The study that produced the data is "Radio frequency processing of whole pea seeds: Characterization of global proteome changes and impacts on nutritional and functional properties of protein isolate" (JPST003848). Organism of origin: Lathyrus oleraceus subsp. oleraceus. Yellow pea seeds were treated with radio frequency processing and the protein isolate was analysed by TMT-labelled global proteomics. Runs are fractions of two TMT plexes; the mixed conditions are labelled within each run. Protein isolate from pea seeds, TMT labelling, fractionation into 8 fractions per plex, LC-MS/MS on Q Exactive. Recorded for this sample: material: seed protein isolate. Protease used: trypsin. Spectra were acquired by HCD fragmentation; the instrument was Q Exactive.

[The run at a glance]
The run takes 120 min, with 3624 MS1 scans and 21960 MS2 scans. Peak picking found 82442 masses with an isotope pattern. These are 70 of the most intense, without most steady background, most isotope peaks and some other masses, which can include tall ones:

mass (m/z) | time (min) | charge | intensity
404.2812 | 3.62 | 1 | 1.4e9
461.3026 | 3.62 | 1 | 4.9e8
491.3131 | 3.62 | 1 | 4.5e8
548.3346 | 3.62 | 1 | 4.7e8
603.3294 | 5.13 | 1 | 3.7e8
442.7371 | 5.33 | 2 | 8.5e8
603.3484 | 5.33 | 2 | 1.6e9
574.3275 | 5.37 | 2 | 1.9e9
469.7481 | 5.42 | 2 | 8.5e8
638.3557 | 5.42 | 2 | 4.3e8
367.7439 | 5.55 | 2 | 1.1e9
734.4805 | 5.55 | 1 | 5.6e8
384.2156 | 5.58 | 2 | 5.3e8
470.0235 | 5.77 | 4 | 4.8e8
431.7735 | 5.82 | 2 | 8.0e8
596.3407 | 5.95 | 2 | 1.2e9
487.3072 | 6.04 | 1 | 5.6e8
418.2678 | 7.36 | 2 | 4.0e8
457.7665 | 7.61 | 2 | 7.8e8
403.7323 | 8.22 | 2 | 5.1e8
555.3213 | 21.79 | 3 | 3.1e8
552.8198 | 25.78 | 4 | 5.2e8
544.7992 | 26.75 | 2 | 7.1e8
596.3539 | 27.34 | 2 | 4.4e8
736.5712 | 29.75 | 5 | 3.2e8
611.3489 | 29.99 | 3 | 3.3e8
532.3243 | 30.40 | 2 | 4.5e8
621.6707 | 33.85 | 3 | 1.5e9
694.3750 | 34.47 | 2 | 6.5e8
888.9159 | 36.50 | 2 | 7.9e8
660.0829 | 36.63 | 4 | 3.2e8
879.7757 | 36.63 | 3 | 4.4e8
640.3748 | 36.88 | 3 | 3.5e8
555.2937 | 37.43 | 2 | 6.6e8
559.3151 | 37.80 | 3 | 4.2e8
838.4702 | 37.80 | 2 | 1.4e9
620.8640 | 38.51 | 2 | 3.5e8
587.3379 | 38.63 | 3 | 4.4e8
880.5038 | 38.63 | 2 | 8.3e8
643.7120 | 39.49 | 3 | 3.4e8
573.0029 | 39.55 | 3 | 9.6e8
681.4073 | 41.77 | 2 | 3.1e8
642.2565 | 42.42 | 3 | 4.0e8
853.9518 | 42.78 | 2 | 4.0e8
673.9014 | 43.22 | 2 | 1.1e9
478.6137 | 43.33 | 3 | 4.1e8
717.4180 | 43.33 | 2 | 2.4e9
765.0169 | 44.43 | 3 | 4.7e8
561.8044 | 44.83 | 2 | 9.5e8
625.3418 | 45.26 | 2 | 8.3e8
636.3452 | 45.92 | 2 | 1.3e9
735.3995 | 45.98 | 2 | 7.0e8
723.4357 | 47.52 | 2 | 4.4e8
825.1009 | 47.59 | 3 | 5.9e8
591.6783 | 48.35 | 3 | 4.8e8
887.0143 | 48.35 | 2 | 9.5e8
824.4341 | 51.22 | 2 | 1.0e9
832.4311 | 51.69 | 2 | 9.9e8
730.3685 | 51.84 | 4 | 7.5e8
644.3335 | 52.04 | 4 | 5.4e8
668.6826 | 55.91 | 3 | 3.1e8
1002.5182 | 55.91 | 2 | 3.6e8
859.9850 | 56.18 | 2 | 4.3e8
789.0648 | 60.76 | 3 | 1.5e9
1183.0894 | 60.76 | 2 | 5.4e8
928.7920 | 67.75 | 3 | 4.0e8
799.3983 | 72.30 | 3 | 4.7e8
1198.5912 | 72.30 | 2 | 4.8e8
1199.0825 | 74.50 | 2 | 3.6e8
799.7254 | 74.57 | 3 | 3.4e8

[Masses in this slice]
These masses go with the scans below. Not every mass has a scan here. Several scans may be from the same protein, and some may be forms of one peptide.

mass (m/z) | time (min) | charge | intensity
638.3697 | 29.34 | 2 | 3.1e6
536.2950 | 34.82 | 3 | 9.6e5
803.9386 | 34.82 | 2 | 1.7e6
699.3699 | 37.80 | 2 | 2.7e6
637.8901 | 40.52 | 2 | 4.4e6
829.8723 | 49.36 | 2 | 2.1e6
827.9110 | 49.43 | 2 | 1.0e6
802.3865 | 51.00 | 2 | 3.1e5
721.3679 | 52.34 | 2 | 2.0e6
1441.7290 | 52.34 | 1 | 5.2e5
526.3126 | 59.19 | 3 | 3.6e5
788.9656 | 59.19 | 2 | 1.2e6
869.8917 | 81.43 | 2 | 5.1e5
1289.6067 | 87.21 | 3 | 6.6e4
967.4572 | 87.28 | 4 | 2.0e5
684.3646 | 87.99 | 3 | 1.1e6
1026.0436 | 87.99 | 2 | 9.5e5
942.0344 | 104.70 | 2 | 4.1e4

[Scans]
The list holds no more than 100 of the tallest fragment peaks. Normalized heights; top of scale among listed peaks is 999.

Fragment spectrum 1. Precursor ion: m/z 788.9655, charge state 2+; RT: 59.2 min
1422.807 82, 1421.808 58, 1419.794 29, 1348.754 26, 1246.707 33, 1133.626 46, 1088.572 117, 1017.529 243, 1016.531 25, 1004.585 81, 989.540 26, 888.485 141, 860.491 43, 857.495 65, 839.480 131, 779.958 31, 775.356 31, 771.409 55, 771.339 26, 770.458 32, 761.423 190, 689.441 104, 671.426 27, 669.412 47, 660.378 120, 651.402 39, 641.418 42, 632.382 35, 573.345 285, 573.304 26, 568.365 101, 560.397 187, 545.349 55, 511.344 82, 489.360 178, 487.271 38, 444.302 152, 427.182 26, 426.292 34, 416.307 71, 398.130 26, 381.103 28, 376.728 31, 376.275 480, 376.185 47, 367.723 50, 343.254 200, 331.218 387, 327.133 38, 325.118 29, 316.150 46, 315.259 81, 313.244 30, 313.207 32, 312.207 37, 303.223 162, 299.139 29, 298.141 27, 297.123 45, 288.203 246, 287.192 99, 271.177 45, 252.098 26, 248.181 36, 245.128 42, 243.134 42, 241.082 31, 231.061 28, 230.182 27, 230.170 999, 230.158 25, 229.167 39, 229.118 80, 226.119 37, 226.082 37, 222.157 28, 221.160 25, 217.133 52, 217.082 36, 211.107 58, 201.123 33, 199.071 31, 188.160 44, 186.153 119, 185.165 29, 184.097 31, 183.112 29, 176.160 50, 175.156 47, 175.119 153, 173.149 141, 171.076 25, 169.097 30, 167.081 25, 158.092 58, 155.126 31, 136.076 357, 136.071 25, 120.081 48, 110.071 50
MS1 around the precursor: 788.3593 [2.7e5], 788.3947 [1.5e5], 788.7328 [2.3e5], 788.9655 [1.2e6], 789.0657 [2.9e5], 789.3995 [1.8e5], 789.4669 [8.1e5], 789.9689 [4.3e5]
Call: (tmt)-TLESEVEALK(tmt) - 0.99
Peak annotations: tag ion = 230.170 | internal SEV-18 = 298.141 | a1 = 303.223 | internal SEV = 316.150 | b1 = 331.218 | y1 = 376.275 | a2 = 416.307 | b2-18 = 426.292 | b2 = 444.302 | y2 = 489.360 | a3 = 545.349 | y3 = 560.397 | b3 = 573.345 | a4 = 632.382 | b4 = 660.378 | y4-18 = 671.426 | y4 = 689.441 | b5-18 = 771.409 | p-18(2+) = 779.958 | a6 = 860.491 | b6 = 888.485 | a7 = 989.540 | y7 = 1004.585 | b7 = 1017.529 | b8 = 1088.572 | y8 = 1133.626 | y9 = 1246.707
Likely also present: (tmt)-IPAGTTSYLVNQDDEEDLR (3+), giving y1 = 175.119 | y2 = 288.203 | b3 = 511.344 | b4 = 568.365 | b5 = 669.412 | b6 = 770.458 | b7 = 857.495

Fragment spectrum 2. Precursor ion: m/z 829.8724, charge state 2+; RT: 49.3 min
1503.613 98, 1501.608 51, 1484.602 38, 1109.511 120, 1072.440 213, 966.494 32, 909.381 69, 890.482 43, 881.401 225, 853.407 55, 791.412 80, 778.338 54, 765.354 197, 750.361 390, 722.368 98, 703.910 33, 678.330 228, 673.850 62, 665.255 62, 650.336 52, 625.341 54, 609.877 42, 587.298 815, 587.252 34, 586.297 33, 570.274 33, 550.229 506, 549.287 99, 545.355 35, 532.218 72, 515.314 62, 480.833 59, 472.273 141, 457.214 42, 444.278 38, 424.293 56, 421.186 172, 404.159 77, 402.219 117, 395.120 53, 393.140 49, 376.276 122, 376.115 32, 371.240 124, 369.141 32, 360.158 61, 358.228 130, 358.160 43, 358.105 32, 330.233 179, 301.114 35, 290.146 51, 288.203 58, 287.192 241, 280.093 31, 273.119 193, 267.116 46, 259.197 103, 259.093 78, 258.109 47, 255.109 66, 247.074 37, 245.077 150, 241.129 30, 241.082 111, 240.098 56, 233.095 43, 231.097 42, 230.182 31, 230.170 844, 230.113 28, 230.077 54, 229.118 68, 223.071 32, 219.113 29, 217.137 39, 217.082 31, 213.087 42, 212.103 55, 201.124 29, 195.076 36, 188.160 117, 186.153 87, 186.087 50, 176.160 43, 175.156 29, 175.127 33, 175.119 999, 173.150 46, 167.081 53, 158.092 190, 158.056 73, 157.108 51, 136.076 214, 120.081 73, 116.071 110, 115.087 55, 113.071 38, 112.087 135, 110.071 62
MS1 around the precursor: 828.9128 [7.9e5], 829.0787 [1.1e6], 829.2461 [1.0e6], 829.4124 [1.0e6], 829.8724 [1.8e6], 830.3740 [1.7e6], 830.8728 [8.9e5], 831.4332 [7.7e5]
Call: (tmt)-GANDYMLDEMDR - 0.99
Peak annotations: imm R-17 = 112.087 | imm Y = 136.076 | y1-18 = 157.108 | y1-17 = 158.092 | y1 = 175.119 | internal AN = 186.087 | internal LD-28 = 201.124 | internal DE-28 = 217.082 | internal LD = 229.118 | internal ND = 230.077 | tag ion = 230.170 | internal DE = 245.077 | internal MD = 247.074 | a1 = 259.197 | y2-17 = 273.119 | b1 = 287.192 | y2 = 290.146 | internal AND = 301.114 | a2 = 330.233 | internal DEM-18 = 358.105 | internal LDE = 358.160 | b2 = 358.228 | internal MLD = 360.158 | internal DEM = 376.115 | internal NDY = 393.140 | y3-17 = 404.159 | y3 = 421.186 | a3 = 444.278 | b3 = 472.273 | y4-18 = 532.218 | y4 = 550.229 | b4-17 = 570.274 | b4 = 587.298 | y5 = 665.255 | a5 = 722.368 | b5 = 750.361 | y6 = 778.338 | a6 = 853.407 | b6 = 881.401 | y7 = 909.381 | y8 = 1072.440 | b8 = 1109.511

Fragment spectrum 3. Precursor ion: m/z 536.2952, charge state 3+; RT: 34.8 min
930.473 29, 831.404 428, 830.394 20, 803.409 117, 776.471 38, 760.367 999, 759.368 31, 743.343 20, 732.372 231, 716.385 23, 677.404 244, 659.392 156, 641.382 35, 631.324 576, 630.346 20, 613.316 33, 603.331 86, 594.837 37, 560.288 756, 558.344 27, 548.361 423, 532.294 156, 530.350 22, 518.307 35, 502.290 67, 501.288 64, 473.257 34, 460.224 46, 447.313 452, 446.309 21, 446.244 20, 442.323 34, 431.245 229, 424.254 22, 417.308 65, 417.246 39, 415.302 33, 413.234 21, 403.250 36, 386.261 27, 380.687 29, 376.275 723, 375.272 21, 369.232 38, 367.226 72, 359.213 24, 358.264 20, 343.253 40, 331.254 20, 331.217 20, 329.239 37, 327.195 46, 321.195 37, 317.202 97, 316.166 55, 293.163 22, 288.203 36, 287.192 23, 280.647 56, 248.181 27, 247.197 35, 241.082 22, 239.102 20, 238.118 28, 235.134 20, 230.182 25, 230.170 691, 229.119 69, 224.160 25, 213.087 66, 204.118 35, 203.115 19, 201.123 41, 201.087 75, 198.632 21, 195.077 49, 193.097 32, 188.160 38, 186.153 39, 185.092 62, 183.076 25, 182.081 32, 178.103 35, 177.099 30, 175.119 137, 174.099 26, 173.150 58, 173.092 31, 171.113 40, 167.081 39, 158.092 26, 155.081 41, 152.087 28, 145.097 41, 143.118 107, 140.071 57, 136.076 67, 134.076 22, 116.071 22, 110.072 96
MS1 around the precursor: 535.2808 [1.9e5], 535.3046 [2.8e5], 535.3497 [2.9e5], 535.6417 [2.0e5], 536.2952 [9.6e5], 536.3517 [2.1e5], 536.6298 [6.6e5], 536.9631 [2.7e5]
Call: (tmt)-SNEAEAVETAK(tmt) - 0.99
Peak annotations: internal AV-28 = 143.118 | internal TA-28 = 145.097 | internal TA-18 = 155.081 | internal AV = 171.113 | internal TA = 173.092 | internal EA-18 = 183.076 | internal EA = 201.087 | internal VE-28 = 201.123 | y2(2+) = 224.160 | internal VE = 229.119 | tag ion = 230.170 | b1 = 317.202 | y1-18 = 358.264 | y1 = 376.275 | a2 = 403.250 | b2-18 = 413.234 | y6(2+) = 424.254 | b2 = 431.245 | y2 = 447.313 | y3-18 = 530.350 | a3 = 532.294 | y3 = 548.361 | b3 = 560.288 | a4 = 603.331 | b4-18 = 613.316 | b4 = 631.324 | y4-18 = 659.392 | y4 = 677.404 | a5 = 732.372 | b5-17 = 743.343 | b5 = 760.367 | y5 = 776.471 | a6 = 803.409 | b6 = 831.404 | b7 = 930.473

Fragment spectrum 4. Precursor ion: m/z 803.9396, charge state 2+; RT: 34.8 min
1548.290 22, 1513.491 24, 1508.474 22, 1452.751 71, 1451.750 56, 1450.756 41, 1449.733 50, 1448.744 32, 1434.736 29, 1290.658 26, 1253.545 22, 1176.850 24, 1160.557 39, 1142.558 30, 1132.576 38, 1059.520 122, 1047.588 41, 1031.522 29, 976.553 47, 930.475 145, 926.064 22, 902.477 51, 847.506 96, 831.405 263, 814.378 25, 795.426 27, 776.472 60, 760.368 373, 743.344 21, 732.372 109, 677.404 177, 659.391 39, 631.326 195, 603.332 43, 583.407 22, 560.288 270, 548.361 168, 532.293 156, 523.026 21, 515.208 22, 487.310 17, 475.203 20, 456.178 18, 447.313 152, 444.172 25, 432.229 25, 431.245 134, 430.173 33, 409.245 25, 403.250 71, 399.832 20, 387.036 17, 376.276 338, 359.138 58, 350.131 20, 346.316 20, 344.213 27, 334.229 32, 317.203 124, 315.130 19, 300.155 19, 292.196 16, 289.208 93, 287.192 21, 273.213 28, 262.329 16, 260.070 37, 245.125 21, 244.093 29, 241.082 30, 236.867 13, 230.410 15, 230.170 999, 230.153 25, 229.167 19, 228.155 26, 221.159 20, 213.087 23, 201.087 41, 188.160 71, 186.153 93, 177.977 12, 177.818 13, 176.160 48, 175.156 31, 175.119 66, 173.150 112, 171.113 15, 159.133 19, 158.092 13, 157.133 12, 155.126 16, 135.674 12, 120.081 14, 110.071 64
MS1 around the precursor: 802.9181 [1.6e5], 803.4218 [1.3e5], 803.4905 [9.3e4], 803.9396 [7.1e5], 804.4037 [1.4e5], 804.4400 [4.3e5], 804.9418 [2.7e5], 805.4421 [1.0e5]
The same neutral mass as scan 3, at another charge and at about the same time. Shared peaks include that scan's b5, b6, b7, y1, y2, y3, y4 and y5.
Call: (tmt)-SNEAEAVETAK(tmt) - 0.99
Peak annotations: internal AV = 171.113 | internal EA = 201.087 | tag ion = 230.170 | internal NE = 244.093 | a1 = 289.208 | internal EAV = 300.155 | internal NEA = 315.130 | b1 = 317.203 | y1 = 376.276 | a2 = 403.250 | b2 = 431.245 | internal NEAE = 444.172 | y2 = 447.313 | a3 = 532.293 | y3 = 548.361 | b3 = 560.288 | a4 = 603.332 | b4 = 631.326 | y4-18 = 659.391 | y4 = 677.404 | a5 = 732.372 | b5-17 = 743.344 | b5 = 760.368 | y5 = 776.472 | p-17(2+) = 795.426 | b6-17 = 814.378 | b6 = 831.405 | y6 = 847.506 | a7 = 902.477 | b7 = 930.475 | y7 = 976.553 | a8 = 1031.522 | y8 = 1047.588 | b8 = 1059.520 | a9 = 1132.576 | b9-18 = 1142.558 | b9 = 1160.557

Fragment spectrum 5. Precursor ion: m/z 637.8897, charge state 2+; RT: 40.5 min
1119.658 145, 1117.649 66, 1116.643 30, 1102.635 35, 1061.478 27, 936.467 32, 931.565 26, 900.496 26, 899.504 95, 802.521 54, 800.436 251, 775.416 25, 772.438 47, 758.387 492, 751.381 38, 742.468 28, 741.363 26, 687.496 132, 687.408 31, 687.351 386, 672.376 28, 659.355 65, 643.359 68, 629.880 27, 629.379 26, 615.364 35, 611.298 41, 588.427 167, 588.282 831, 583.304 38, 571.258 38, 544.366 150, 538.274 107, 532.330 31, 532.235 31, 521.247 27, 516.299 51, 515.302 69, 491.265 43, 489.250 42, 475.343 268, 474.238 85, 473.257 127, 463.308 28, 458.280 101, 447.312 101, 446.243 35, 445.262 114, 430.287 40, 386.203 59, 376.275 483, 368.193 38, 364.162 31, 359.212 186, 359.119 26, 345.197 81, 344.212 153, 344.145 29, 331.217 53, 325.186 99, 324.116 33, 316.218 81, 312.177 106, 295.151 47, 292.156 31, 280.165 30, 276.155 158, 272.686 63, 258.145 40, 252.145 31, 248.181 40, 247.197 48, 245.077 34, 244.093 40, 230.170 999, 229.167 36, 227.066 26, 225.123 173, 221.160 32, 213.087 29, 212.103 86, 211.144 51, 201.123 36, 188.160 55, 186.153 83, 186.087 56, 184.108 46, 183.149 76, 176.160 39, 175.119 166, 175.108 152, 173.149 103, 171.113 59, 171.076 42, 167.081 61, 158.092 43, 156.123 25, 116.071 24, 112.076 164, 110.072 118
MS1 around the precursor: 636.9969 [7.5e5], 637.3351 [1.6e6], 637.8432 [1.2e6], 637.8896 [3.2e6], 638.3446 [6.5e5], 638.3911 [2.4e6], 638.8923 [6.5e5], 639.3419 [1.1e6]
Call: (tmt)-ENDVIVK(tmt) - 0.40; alternatively (tmt)-ENVDIVK(tmt) - 0.05; alternatively something unlisted - 0.55
The peaks leave doubt about the order of one residue pair.
Peak annotations under the best match: tag ion = 230.170 | a1 = 331.217 | b1 = 359.212 | y1 = 376.275 | a2 = 445.262 | b2 = 473.257 | y2 = 475.343 | b3-17 = 571.258 | b3 = 588.282 | y3 = 588.427 | p-17(2+) = 629.379 | p-17(2+) isotope = 629.880 | a4 = 659.355 | b4 = 687.351 | y4 = 687.496 | a5 = 772.438 | b5 = 800.436 | y5 = 802.521 | b6 = 899.504

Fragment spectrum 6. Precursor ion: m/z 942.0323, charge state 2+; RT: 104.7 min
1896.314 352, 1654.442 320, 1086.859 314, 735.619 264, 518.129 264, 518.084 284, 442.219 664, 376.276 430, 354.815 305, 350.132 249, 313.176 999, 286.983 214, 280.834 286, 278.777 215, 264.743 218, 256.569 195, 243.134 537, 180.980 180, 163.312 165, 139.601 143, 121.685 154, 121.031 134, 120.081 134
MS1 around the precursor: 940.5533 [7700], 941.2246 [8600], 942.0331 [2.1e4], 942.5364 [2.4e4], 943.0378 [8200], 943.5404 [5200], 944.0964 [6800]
Call: unassigned

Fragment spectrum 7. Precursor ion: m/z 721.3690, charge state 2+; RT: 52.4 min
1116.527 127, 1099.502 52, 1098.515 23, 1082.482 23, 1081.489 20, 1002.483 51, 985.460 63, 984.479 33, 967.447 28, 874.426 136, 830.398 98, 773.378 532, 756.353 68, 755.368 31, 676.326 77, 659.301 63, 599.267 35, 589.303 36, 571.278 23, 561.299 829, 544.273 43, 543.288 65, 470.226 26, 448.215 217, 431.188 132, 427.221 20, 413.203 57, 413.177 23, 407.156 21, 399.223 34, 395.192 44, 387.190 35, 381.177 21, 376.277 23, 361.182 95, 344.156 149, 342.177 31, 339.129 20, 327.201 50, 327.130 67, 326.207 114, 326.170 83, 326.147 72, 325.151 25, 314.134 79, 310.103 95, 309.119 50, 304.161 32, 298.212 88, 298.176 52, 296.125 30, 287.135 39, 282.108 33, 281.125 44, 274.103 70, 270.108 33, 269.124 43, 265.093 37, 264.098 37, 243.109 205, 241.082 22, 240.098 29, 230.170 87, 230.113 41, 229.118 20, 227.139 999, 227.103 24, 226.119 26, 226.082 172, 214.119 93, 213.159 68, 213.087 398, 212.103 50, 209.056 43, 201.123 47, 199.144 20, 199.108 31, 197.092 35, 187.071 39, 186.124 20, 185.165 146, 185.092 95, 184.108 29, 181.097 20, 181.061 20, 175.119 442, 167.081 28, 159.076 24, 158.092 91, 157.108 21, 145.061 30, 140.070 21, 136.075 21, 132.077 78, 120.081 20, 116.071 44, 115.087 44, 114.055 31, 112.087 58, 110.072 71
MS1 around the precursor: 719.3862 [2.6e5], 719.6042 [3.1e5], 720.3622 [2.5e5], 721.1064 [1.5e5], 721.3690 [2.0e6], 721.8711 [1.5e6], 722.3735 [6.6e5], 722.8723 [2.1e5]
Call: (ac)-ALVNQTPDISGER - 0.99
Peak annotations: imm R-17 = 112.087 | b1 = 114.055 | internal SG = 145.061 | y1-18 = 157.108 | y1-17 = 158.092 | internal GE-28 = 159.076 | y1 = 175.119 | internal TP-18 = 181.097 | internal PD-28 = 185.092 | internal LV-28 = 185.165 | internal VN-28 = 186.124 | internal GE = 187.071 | internal TP = 199.108 | a2 = 199.144 | internal IS = 201.123 | internal QT-18 = 212.103 | internal PD = 213.087 | internal LV = 213.159 | internal VN = 214.119 | b2 = 227.139 | internal DI = 229.118 | internal QT = 230.113 | internal NQ = 243.109 | internal SGE = 274.103 | y2-17 = 287.135 | internal TPD-18 = 296.125 | a3 = 298.212 | y2 = 304.161 | internal TPD = 314.134 | internal PDI = 326.170 | b3 = 326.207 | internal LVN = 327.201 | internal VNQ = 342.177 | y3-17 = 344.156 | y3 = 361.182 | y7(2+) = 387.190 | internal PDIS = 413.203 | internal TPDI = 427.221 | y4-17 = 431.188 | y4 = 448.215 | internal PDISG = 470.226 | y5-18 = 543.288 | y5-17 = 544.273 | y5 = 561.299 | internal PDISGE = 599.267 | y6-17 = 659.301 | y6 = 676.326 | y7-18 = 755.368 | y7-17 = 756.353 | y7 = 773.378 | y8 = 874.426 | y9-18 = 984.479 | y9-17 = 985.460 | y9 = 1002.483 | y10-18 = 1098.515 | y10-17 = 1099.502 | y10 = 1116.527

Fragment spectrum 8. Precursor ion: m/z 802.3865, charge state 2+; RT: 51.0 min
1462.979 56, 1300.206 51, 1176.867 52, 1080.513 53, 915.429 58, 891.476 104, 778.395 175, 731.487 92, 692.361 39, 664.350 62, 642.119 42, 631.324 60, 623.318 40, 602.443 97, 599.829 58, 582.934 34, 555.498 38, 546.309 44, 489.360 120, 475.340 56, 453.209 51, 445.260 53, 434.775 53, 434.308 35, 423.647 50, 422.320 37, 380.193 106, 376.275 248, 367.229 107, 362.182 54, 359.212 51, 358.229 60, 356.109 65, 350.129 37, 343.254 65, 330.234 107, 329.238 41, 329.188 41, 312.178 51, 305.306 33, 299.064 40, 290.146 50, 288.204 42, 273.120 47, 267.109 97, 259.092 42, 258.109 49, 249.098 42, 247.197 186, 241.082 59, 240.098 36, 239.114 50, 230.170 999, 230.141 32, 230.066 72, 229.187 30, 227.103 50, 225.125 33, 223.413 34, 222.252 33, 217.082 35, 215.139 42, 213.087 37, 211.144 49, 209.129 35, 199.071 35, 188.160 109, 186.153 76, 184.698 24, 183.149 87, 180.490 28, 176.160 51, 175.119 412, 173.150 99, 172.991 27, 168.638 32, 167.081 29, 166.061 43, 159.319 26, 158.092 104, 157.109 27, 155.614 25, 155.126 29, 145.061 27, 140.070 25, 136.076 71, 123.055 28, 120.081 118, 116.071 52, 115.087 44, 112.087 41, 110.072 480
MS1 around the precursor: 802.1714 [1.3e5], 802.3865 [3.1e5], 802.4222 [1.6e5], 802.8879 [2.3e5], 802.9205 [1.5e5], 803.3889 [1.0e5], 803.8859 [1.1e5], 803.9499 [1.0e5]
Call: (tmt)-QSEGFLMEYDR - 0.90
Peak annotations: imm R-17 = 112.087 | imm F = 120.081 | imm Y = 136.076 | y1-18 = 157.109 | y1-17 = 158.092 | y1 = 175.119 | tag ion = 230.170 | y2-17 = 273.120 | y2 = 290.146 | a1 = 330.234 | b1 = 358.229 | b2 = 445.260 | y3 = 453.209 | a3 = 546.309 | b4 = 631.324 | b5 = 778.395 | b6 = 891.476

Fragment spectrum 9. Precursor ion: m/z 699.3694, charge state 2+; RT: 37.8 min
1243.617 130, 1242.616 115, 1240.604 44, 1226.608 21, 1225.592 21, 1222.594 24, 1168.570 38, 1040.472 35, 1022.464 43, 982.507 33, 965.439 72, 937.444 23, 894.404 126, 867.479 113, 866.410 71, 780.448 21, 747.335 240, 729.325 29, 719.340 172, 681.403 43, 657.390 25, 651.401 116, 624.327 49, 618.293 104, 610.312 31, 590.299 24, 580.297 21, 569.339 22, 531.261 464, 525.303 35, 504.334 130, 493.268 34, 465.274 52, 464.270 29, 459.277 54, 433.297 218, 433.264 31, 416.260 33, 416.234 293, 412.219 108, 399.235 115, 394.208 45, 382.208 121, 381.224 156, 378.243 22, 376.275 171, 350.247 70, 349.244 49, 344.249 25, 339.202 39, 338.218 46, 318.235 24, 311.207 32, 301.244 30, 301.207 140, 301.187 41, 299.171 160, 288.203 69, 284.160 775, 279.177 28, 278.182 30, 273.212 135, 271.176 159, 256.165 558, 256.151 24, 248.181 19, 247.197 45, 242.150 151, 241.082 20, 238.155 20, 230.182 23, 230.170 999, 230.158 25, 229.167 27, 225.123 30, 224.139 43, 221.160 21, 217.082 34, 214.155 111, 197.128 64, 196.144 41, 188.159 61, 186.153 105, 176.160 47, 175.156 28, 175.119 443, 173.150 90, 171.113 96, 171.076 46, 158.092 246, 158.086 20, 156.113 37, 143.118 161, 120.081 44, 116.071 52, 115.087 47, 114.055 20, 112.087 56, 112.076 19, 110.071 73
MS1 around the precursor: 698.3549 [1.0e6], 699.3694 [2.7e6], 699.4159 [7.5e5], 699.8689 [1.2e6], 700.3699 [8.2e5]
Call: (tmt)-ADDSEFAGK(tmt) - 0.99
Peak annotations: imm F = 120.081 | tag ion = 230.170 | a1 = 273.212 | b1 = 301.207 | y1 = 376.275 | b2 = 416.234 | y2 = 433.297 | y3 = 504.334 | b3 = 531.261 | a4 = 590.299 | b4 = 618.293 | y4 = 651.401 | a5 = 719.340 | b5-18 = 729.325 | b5 = 747.335 | y5 = 780.448 | a6 = 866.410 | y6 = 867.479 | b6 = 894.404 | a7 = 937.444 | b7 = 965.439 | y7 = 982.507 | b8 = 1022.464

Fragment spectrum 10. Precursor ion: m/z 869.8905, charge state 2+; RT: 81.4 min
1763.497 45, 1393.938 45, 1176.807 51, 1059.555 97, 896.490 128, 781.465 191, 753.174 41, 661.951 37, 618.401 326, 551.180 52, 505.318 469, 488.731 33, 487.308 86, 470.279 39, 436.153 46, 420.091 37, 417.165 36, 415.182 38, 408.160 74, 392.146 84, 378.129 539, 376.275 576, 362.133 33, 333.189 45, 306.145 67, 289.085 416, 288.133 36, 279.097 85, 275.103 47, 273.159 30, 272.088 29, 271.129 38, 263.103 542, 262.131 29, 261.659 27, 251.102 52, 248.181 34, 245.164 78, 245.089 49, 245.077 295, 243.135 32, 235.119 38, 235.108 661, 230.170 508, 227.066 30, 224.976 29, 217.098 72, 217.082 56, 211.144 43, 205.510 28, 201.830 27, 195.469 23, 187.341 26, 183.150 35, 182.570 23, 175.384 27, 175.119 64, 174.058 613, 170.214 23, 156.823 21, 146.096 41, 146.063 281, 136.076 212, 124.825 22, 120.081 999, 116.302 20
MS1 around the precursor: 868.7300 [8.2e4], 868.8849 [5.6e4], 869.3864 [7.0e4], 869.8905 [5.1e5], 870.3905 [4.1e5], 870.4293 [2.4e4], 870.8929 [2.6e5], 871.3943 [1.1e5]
Call: (ac)-MDFDEYDYLEK(tmt) - 0.99
Peak annotations: imm F = 120.081 | imm Y = 136.076 | a1 = 146.063 | b1 = 174.058 | internal DE-28 = 217.082 | internal DE-18 = 227.066 | tag ion = 230.170 | internal DF-28 = 235.108 | internal LE = 243.135 | internal DE = 245.077 | internal YD-28 = 251.102 | internal DF = 263.103 | internal YD = 279.097 | b2 = 289.085 | y1 = 376.275 | internal DFD = 378.129 | internal FDE = 392.146 | a3 = 408.160 | b3 = 436.153 | y2-18 = 487.308 | y2 = 505.318 | b4 = 551.180 | y3 = 618.401 | y4 = 781.465 | y5 = 896.490 | y6 = 1059.555

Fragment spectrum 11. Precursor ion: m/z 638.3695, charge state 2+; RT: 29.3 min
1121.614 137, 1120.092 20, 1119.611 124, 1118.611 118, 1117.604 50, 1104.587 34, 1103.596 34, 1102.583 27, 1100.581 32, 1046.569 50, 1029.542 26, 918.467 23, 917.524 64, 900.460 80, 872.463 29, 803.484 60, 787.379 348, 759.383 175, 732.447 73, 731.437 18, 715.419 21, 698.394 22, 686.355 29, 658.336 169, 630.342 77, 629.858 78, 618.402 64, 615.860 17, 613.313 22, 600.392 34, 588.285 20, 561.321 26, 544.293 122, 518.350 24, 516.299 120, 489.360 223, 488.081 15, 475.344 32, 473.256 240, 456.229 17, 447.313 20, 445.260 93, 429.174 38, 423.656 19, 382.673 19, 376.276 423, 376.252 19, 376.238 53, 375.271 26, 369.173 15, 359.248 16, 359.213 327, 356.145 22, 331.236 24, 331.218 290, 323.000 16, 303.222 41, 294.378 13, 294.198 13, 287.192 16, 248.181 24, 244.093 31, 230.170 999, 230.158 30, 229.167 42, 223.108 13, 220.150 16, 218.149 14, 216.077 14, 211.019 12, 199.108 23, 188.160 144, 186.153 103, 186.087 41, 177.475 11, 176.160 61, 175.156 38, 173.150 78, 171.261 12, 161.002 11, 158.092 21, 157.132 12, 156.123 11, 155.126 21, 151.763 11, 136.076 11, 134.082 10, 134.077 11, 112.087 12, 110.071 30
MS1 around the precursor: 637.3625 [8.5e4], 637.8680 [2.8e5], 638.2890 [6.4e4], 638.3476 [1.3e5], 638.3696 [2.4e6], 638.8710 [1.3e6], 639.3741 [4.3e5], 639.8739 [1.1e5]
Call: (tmt)-ENANEIK(tmt) - 0.98
Peak annotations: internal NA-28 = 158.092 | internal NA = 186.087 | tag ion = 230.170 | internal NE = 244.093 | a1 = 331.218 | b1 = 359.213 | y1-17 = 359.248 | y1 = 376.276 | internal NANE = 429.174 | a2 = 445.260 | b2-17 = 456.229 | b2 = 473.256 | y2 = 489.360 | a3 = 516.299 | b3 = 544.293 | y3-18 = 600.392 | y3 = 618.402 | p-17(2+) = 629.858 | a4 = 630.342 | b4 = 658.336 | y4-17 = 715.419 | y4 = 732.447 | a5 = 759.383 | b5 = 787.379 | y5 = 803.484 | a6 = 872.463 | b6 = 900.460 | y6 = 917.524

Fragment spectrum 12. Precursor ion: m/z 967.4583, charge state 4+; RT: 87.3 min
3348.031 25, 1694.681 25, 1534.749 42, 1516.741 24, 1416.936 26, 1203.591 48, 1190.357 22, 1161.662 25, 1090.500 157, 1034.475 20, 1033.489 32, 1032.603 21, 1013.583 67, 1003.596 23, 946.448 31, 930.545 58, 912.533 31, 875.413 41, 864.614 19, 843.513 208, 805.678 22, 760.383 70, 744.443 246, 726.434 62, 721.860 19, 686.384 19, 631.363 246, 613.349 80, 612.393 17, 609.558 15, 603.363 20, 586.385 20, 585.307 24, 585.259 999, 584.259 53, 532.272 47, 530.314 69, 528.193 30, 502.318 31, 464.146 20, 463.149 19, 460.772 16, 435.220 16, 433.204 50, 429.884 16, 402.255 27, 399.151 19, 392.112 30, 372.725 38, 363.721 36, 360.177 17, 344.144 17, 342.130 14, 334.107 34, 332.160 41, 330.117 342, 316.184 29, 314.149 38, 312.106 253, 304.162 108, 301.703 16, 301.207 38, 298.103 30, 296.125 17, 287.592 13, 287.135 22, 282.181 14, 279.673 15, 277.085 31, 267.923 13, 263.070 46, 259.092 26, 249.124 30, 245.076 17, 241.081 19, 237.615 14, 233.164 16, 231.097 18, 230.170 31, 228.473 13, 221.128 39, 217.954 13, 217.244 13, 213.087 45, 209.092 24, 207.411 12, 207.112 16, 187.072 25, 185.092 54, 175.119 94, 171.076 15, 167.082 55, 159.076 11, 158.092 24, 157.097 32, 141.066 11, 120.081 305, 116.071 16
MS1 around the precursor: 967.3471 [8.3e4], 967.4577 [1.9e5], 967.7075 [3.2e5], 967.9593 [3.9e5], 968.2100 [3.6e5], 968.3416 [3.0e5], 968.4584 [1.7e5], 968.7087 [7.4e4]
Call: (tmt)-ATGATLVSTFSDMEGEETFEPSFLGSADEVVEER - 0.85; alternatively something unlisted - 0.15
Peak annotations: imm F = 120.081 | internal TG-18 = 141.066 | internal PS-28 = 157.097 | y1-17 = 158.092 | internal TG = 159.076 | internal PS-18 = 167.082 | y1 = 175.119 | internal PS = 185.092 | internal EG = 187.072 | internal ET-18 = 213.087 | internal TF-28 = 221.128 | tag ion = 230.170 | internal ET = 231.097 | internal EE-18 = 241.081 | internal DE = 245.076 | internal TF = 249.124 | internal EE = 259.092 | y2-17 = 287.135 | b1 = 301.207 | y2 = 304.162 | internal PSF-18 = 314.149 | internal PSF = 332.160 | internal SDM = 334.107 | internal DEV = 344.144 | b2 = 402.255 | y3 = 433.204 | internal VSTF = 435.220 | internal SDME = 463.149 | a4 = 502.318 | b4 = 530.314 | y4 = 532.272 | a5 = 603.363 | b5-18 = 613.349 | b5 = 631.363 | b6-18 = 726.434 | b6 = 744.443 | y6 = 760.383 | b7 = 843.513 | y7 = 875.413 | b8-18 = 912.533 | b8 = 930.545 | y8 = 946.448 | b9-18 = 1013.583 | y9 = 1033.489 | y10 = 1090.500 | y11 = 1203.591 | y14-18 = 1516.741 | y14 = 1534.749

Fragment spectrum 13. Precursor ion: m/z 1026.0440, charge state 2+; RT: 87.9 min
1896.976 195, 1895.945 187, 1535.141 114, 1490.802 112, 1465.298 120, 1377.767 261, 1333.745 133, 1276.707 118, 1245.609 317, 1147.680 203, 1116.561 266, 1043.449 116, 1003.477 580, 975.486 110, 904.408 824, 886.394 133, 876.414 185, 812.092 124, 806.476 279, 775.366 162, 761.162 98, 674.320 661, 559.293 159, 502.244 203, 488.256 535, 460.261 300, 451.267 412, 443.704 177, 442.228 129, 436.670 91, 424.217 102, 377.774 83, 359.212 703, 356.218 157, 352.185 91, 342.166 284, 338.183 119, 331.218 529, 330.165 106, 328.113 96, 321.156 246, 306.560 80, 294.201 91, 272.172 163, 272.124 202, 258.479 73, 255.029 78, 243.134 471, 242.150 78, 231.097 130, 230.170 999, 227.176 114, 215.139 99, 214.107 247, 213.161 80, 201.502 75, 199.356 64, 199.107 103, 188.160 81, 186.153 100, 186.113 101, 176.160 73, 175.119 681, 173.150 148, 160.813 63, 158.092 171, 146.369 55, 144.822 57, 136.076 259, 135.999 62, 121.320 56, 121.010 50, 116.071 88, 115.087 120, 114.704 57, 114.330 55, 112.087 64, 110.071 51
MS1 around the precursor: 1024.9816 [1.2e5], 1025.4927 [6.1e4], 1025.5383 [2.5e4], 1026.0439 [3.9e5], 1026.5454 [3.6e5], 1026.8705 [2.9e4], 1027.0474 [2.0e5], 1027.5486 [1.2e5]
Call: (tmt)-EEADTEVLEILELYR - 0.99
Peak annotations: imm R-17 = 112.087 | imm Y = 136.076 | y1-17 = 158.092 | y1 = 175.119 | internal VL = 213.161 | internal LE-28 = 215.139 | internal IL = 227.176 | tag ion = 230.170 | internal TE = 231.097 | internal LE = 243.134 | y2-17 = 321.156 | internal TEV = 330.165 | a1 = 331.218 | y2 = 338.183 | internal LEI = 356.218 | b1 = 359.212 | y3 = 451.267 | a2 = 460.261 | b2 = 488.256 | b3 = 559.293 | b4 = 674.320 | b5 = 775.366 | y6 = 806.476 | a6 = 876.414 | b6-18 = 886.394 | b6 = 904.408 | a7 = 975.486 | b7 = 1003.477 | b8 = 1116.561 | y9 = 1147.680 | b9 = 1245.609 | y10 = 1276.707 | y11 = 1377.767

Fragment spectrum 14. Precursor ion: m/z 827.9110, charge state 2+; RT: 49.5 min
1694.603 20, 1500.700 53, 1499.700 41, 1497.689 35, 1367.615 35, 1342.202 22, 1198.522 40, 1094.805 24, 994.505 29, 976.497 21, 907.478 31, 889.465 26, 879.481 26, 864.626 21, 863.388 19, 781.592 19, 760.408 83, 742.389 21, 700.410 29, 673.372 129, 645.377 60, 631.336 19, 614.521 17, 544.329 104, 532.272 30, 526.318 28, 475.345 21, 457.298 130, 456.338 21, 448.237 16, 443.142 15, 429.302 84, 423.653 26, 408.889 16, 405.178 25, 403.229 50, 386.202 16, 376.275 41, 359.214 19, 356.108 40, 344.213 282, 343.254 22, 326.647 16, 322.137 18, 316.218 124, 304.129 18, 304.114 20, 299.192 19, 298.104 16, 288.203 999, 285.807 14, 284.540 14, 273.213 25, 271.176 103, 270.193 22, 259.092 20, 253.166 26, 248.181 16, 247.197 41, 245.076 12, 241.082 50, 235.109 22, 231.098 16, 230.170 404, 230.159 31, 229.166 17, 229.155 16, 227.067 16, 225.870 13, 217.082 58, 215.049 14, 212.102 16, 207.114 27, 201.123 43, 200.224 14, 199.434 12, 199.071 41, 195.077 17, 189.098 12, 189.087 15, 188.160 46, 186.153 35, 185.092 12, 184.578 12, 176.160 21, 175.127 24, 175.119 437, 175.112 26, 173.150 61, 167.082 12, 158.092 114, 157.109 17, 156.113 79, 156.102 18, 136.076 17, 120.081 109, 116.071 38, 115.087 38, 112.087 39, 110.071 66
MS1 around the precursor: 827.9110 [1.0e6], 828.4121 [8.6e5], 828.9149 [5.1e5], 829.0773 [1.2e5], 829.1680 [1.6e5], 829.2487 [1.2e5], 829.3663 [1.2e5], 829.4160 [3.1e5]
Call: (tmt)-NLSESFSEEDLR - 0.99
Peak annotations: imm R-17 = 112.087 | imm F = 120.081 | y1-18 = 157.109 | y1-17 = 158.092 | y1 = 175.119 | internal SE-28 = 189.087 | internal SE-18 = 199.071 | internal LS = 201.123 | internal SF-28 = 207.114 | internal SE = 217.082 | internal ED-18 = 227.067 | tag ion = 230.170 | internal EE-28 = 231.098 | internal SF = 235.109 | internal EE-18 = 241.082 | internal ED = 245.076 | internal EE = 259.092 | y2-18 = 270.193 | y2-17 = 271.176 | y2 = 288.203 | internal SES = 304.114 | internal SFS-18 = 304.129 | a1 = 316.218 | internal SFS = 322.137 | b1 = 344.213 | y3-17 = 386.202 | y3 = 403.229 | a2 = 429.302 | b2 = 457.298 | b3-18 = 526.318 | y4 = 532.272 | b3 = 544.329 | a4 = 645.377 | b4 = 673.372 | b5-18 = 742.389 | b5 = 760.408 | a6 = 879.481 | b6-18 = 889.465 | b6 = 907.478 | b7-18 = 976.497 | b7 = 994.505 | y10 = 1198.522 | b10 = 1367.615

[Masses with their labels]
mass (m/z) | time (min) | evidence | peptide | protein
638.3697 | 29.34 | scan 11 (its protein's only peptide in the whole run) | (tmt)-ENANEIK(tmt) | Glutamate dehydrogenase (A0A9D4XVG4) (rests on one peptide)
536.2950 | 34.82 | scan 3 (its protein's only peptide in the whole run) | (tmt)-SNEAEAVETAK(tmt) | E2 ubiquitin-conjugating enzyme (A0A9D4X176) (rests on one peptide)
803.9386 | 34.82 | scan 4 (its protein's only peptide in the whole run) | (tmt)-SNEAEAVETAK(tmt) | E2 ubiquitin-conjugating enzyme (A0A9D4X176) (rests on one peptide)
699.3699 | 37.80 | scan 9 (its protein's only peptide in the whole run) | (tmt)-ADDSEFAGK(tmt) | DNA-binding protein s1fa1 (A0A9D5AVJ4) (rests on one peptide)
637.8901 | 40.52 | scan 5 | (tmt)-ENDVIVK(tmt) (only a guess) | -
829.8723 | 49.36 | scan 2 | (tmt)-GANDYMLDEMDR | T-complex protein 1 subunit alpha (A0A9D4VIY4)
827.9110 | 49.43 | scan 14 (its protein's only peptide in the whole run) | (tmt)-NLSESFSEEDLR | Polyadenylate-binding protein (A0A9D4W2D5) (rests on one peptide)
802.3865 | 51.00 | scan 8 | (tmt)-QSEGFLMEYDR | Endoplasmic reticulum transmembrane protein (A0A9D4VVB5)
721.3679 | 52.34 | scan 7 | (ac)-ALVNQTPDISGER | T-complex protein 1 subunit alpha (A0A9D4VIY4)
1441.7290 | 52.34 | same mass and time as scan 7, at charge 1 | (ac)-ALVNQTPDISGER | T-complex protein 1 subunit alpha (A0A9D4VIY4)
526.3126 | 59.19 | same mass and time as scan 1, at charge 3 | (tmt)-TLESEVEALK(tmt) | Endoplasmic reticulum transmembrane protein (A0A9D4VVB5)
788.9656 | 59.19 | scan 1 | (tmt)-TLESEVEALK(tmt) | Endoplasmic reticulum transmembrane protein (A0A9D4VVB5)
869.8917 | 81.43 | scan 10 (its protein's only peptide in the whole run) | (ac)-MDFDEYDYLEK(tmt) | RRM domain-containing protein (A0A9D5AEF3) (rests on one peptide)
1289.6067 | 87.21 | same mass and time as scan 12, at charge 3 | (tmt)-ATGATLVSTFSDMEGEETFEPSFLGSADEVVEER | -
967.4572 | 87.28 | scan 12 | (tmt)-ATGATLVSTFSDMEGEETFEPSFLGSADEVVEER | -
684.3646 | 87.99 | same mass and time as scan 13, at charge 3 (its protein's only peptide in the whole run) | (tmt)-EEADTEVLEILELYR | proline--tRNA ligase (A0A9D4XU55) (rests on one peptide)
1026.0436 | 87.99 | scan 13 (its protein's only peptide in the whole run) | (tmt)-EEADTEVLEILELYR | proline--tRNA ligase (A0A9D4XU55) (rests on one peptide)
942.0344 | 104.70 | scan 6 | unlabelled | -

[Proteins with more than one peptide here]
- Scans 1 and 8: 2 peptides of Endoplasmic reticulum transmembrane protein (KIW84_075447, A0A9D4VVB5). These scans cover residues 172-181 and 183-193 of its 213 residues.
- Scans 2 and 7: 2 peptides of T-complex protein 1 subunit alpha (KIW84_071694, A0A9D4VIY4). These scans cover residues 2-14 and 382-393 of its 544 residues.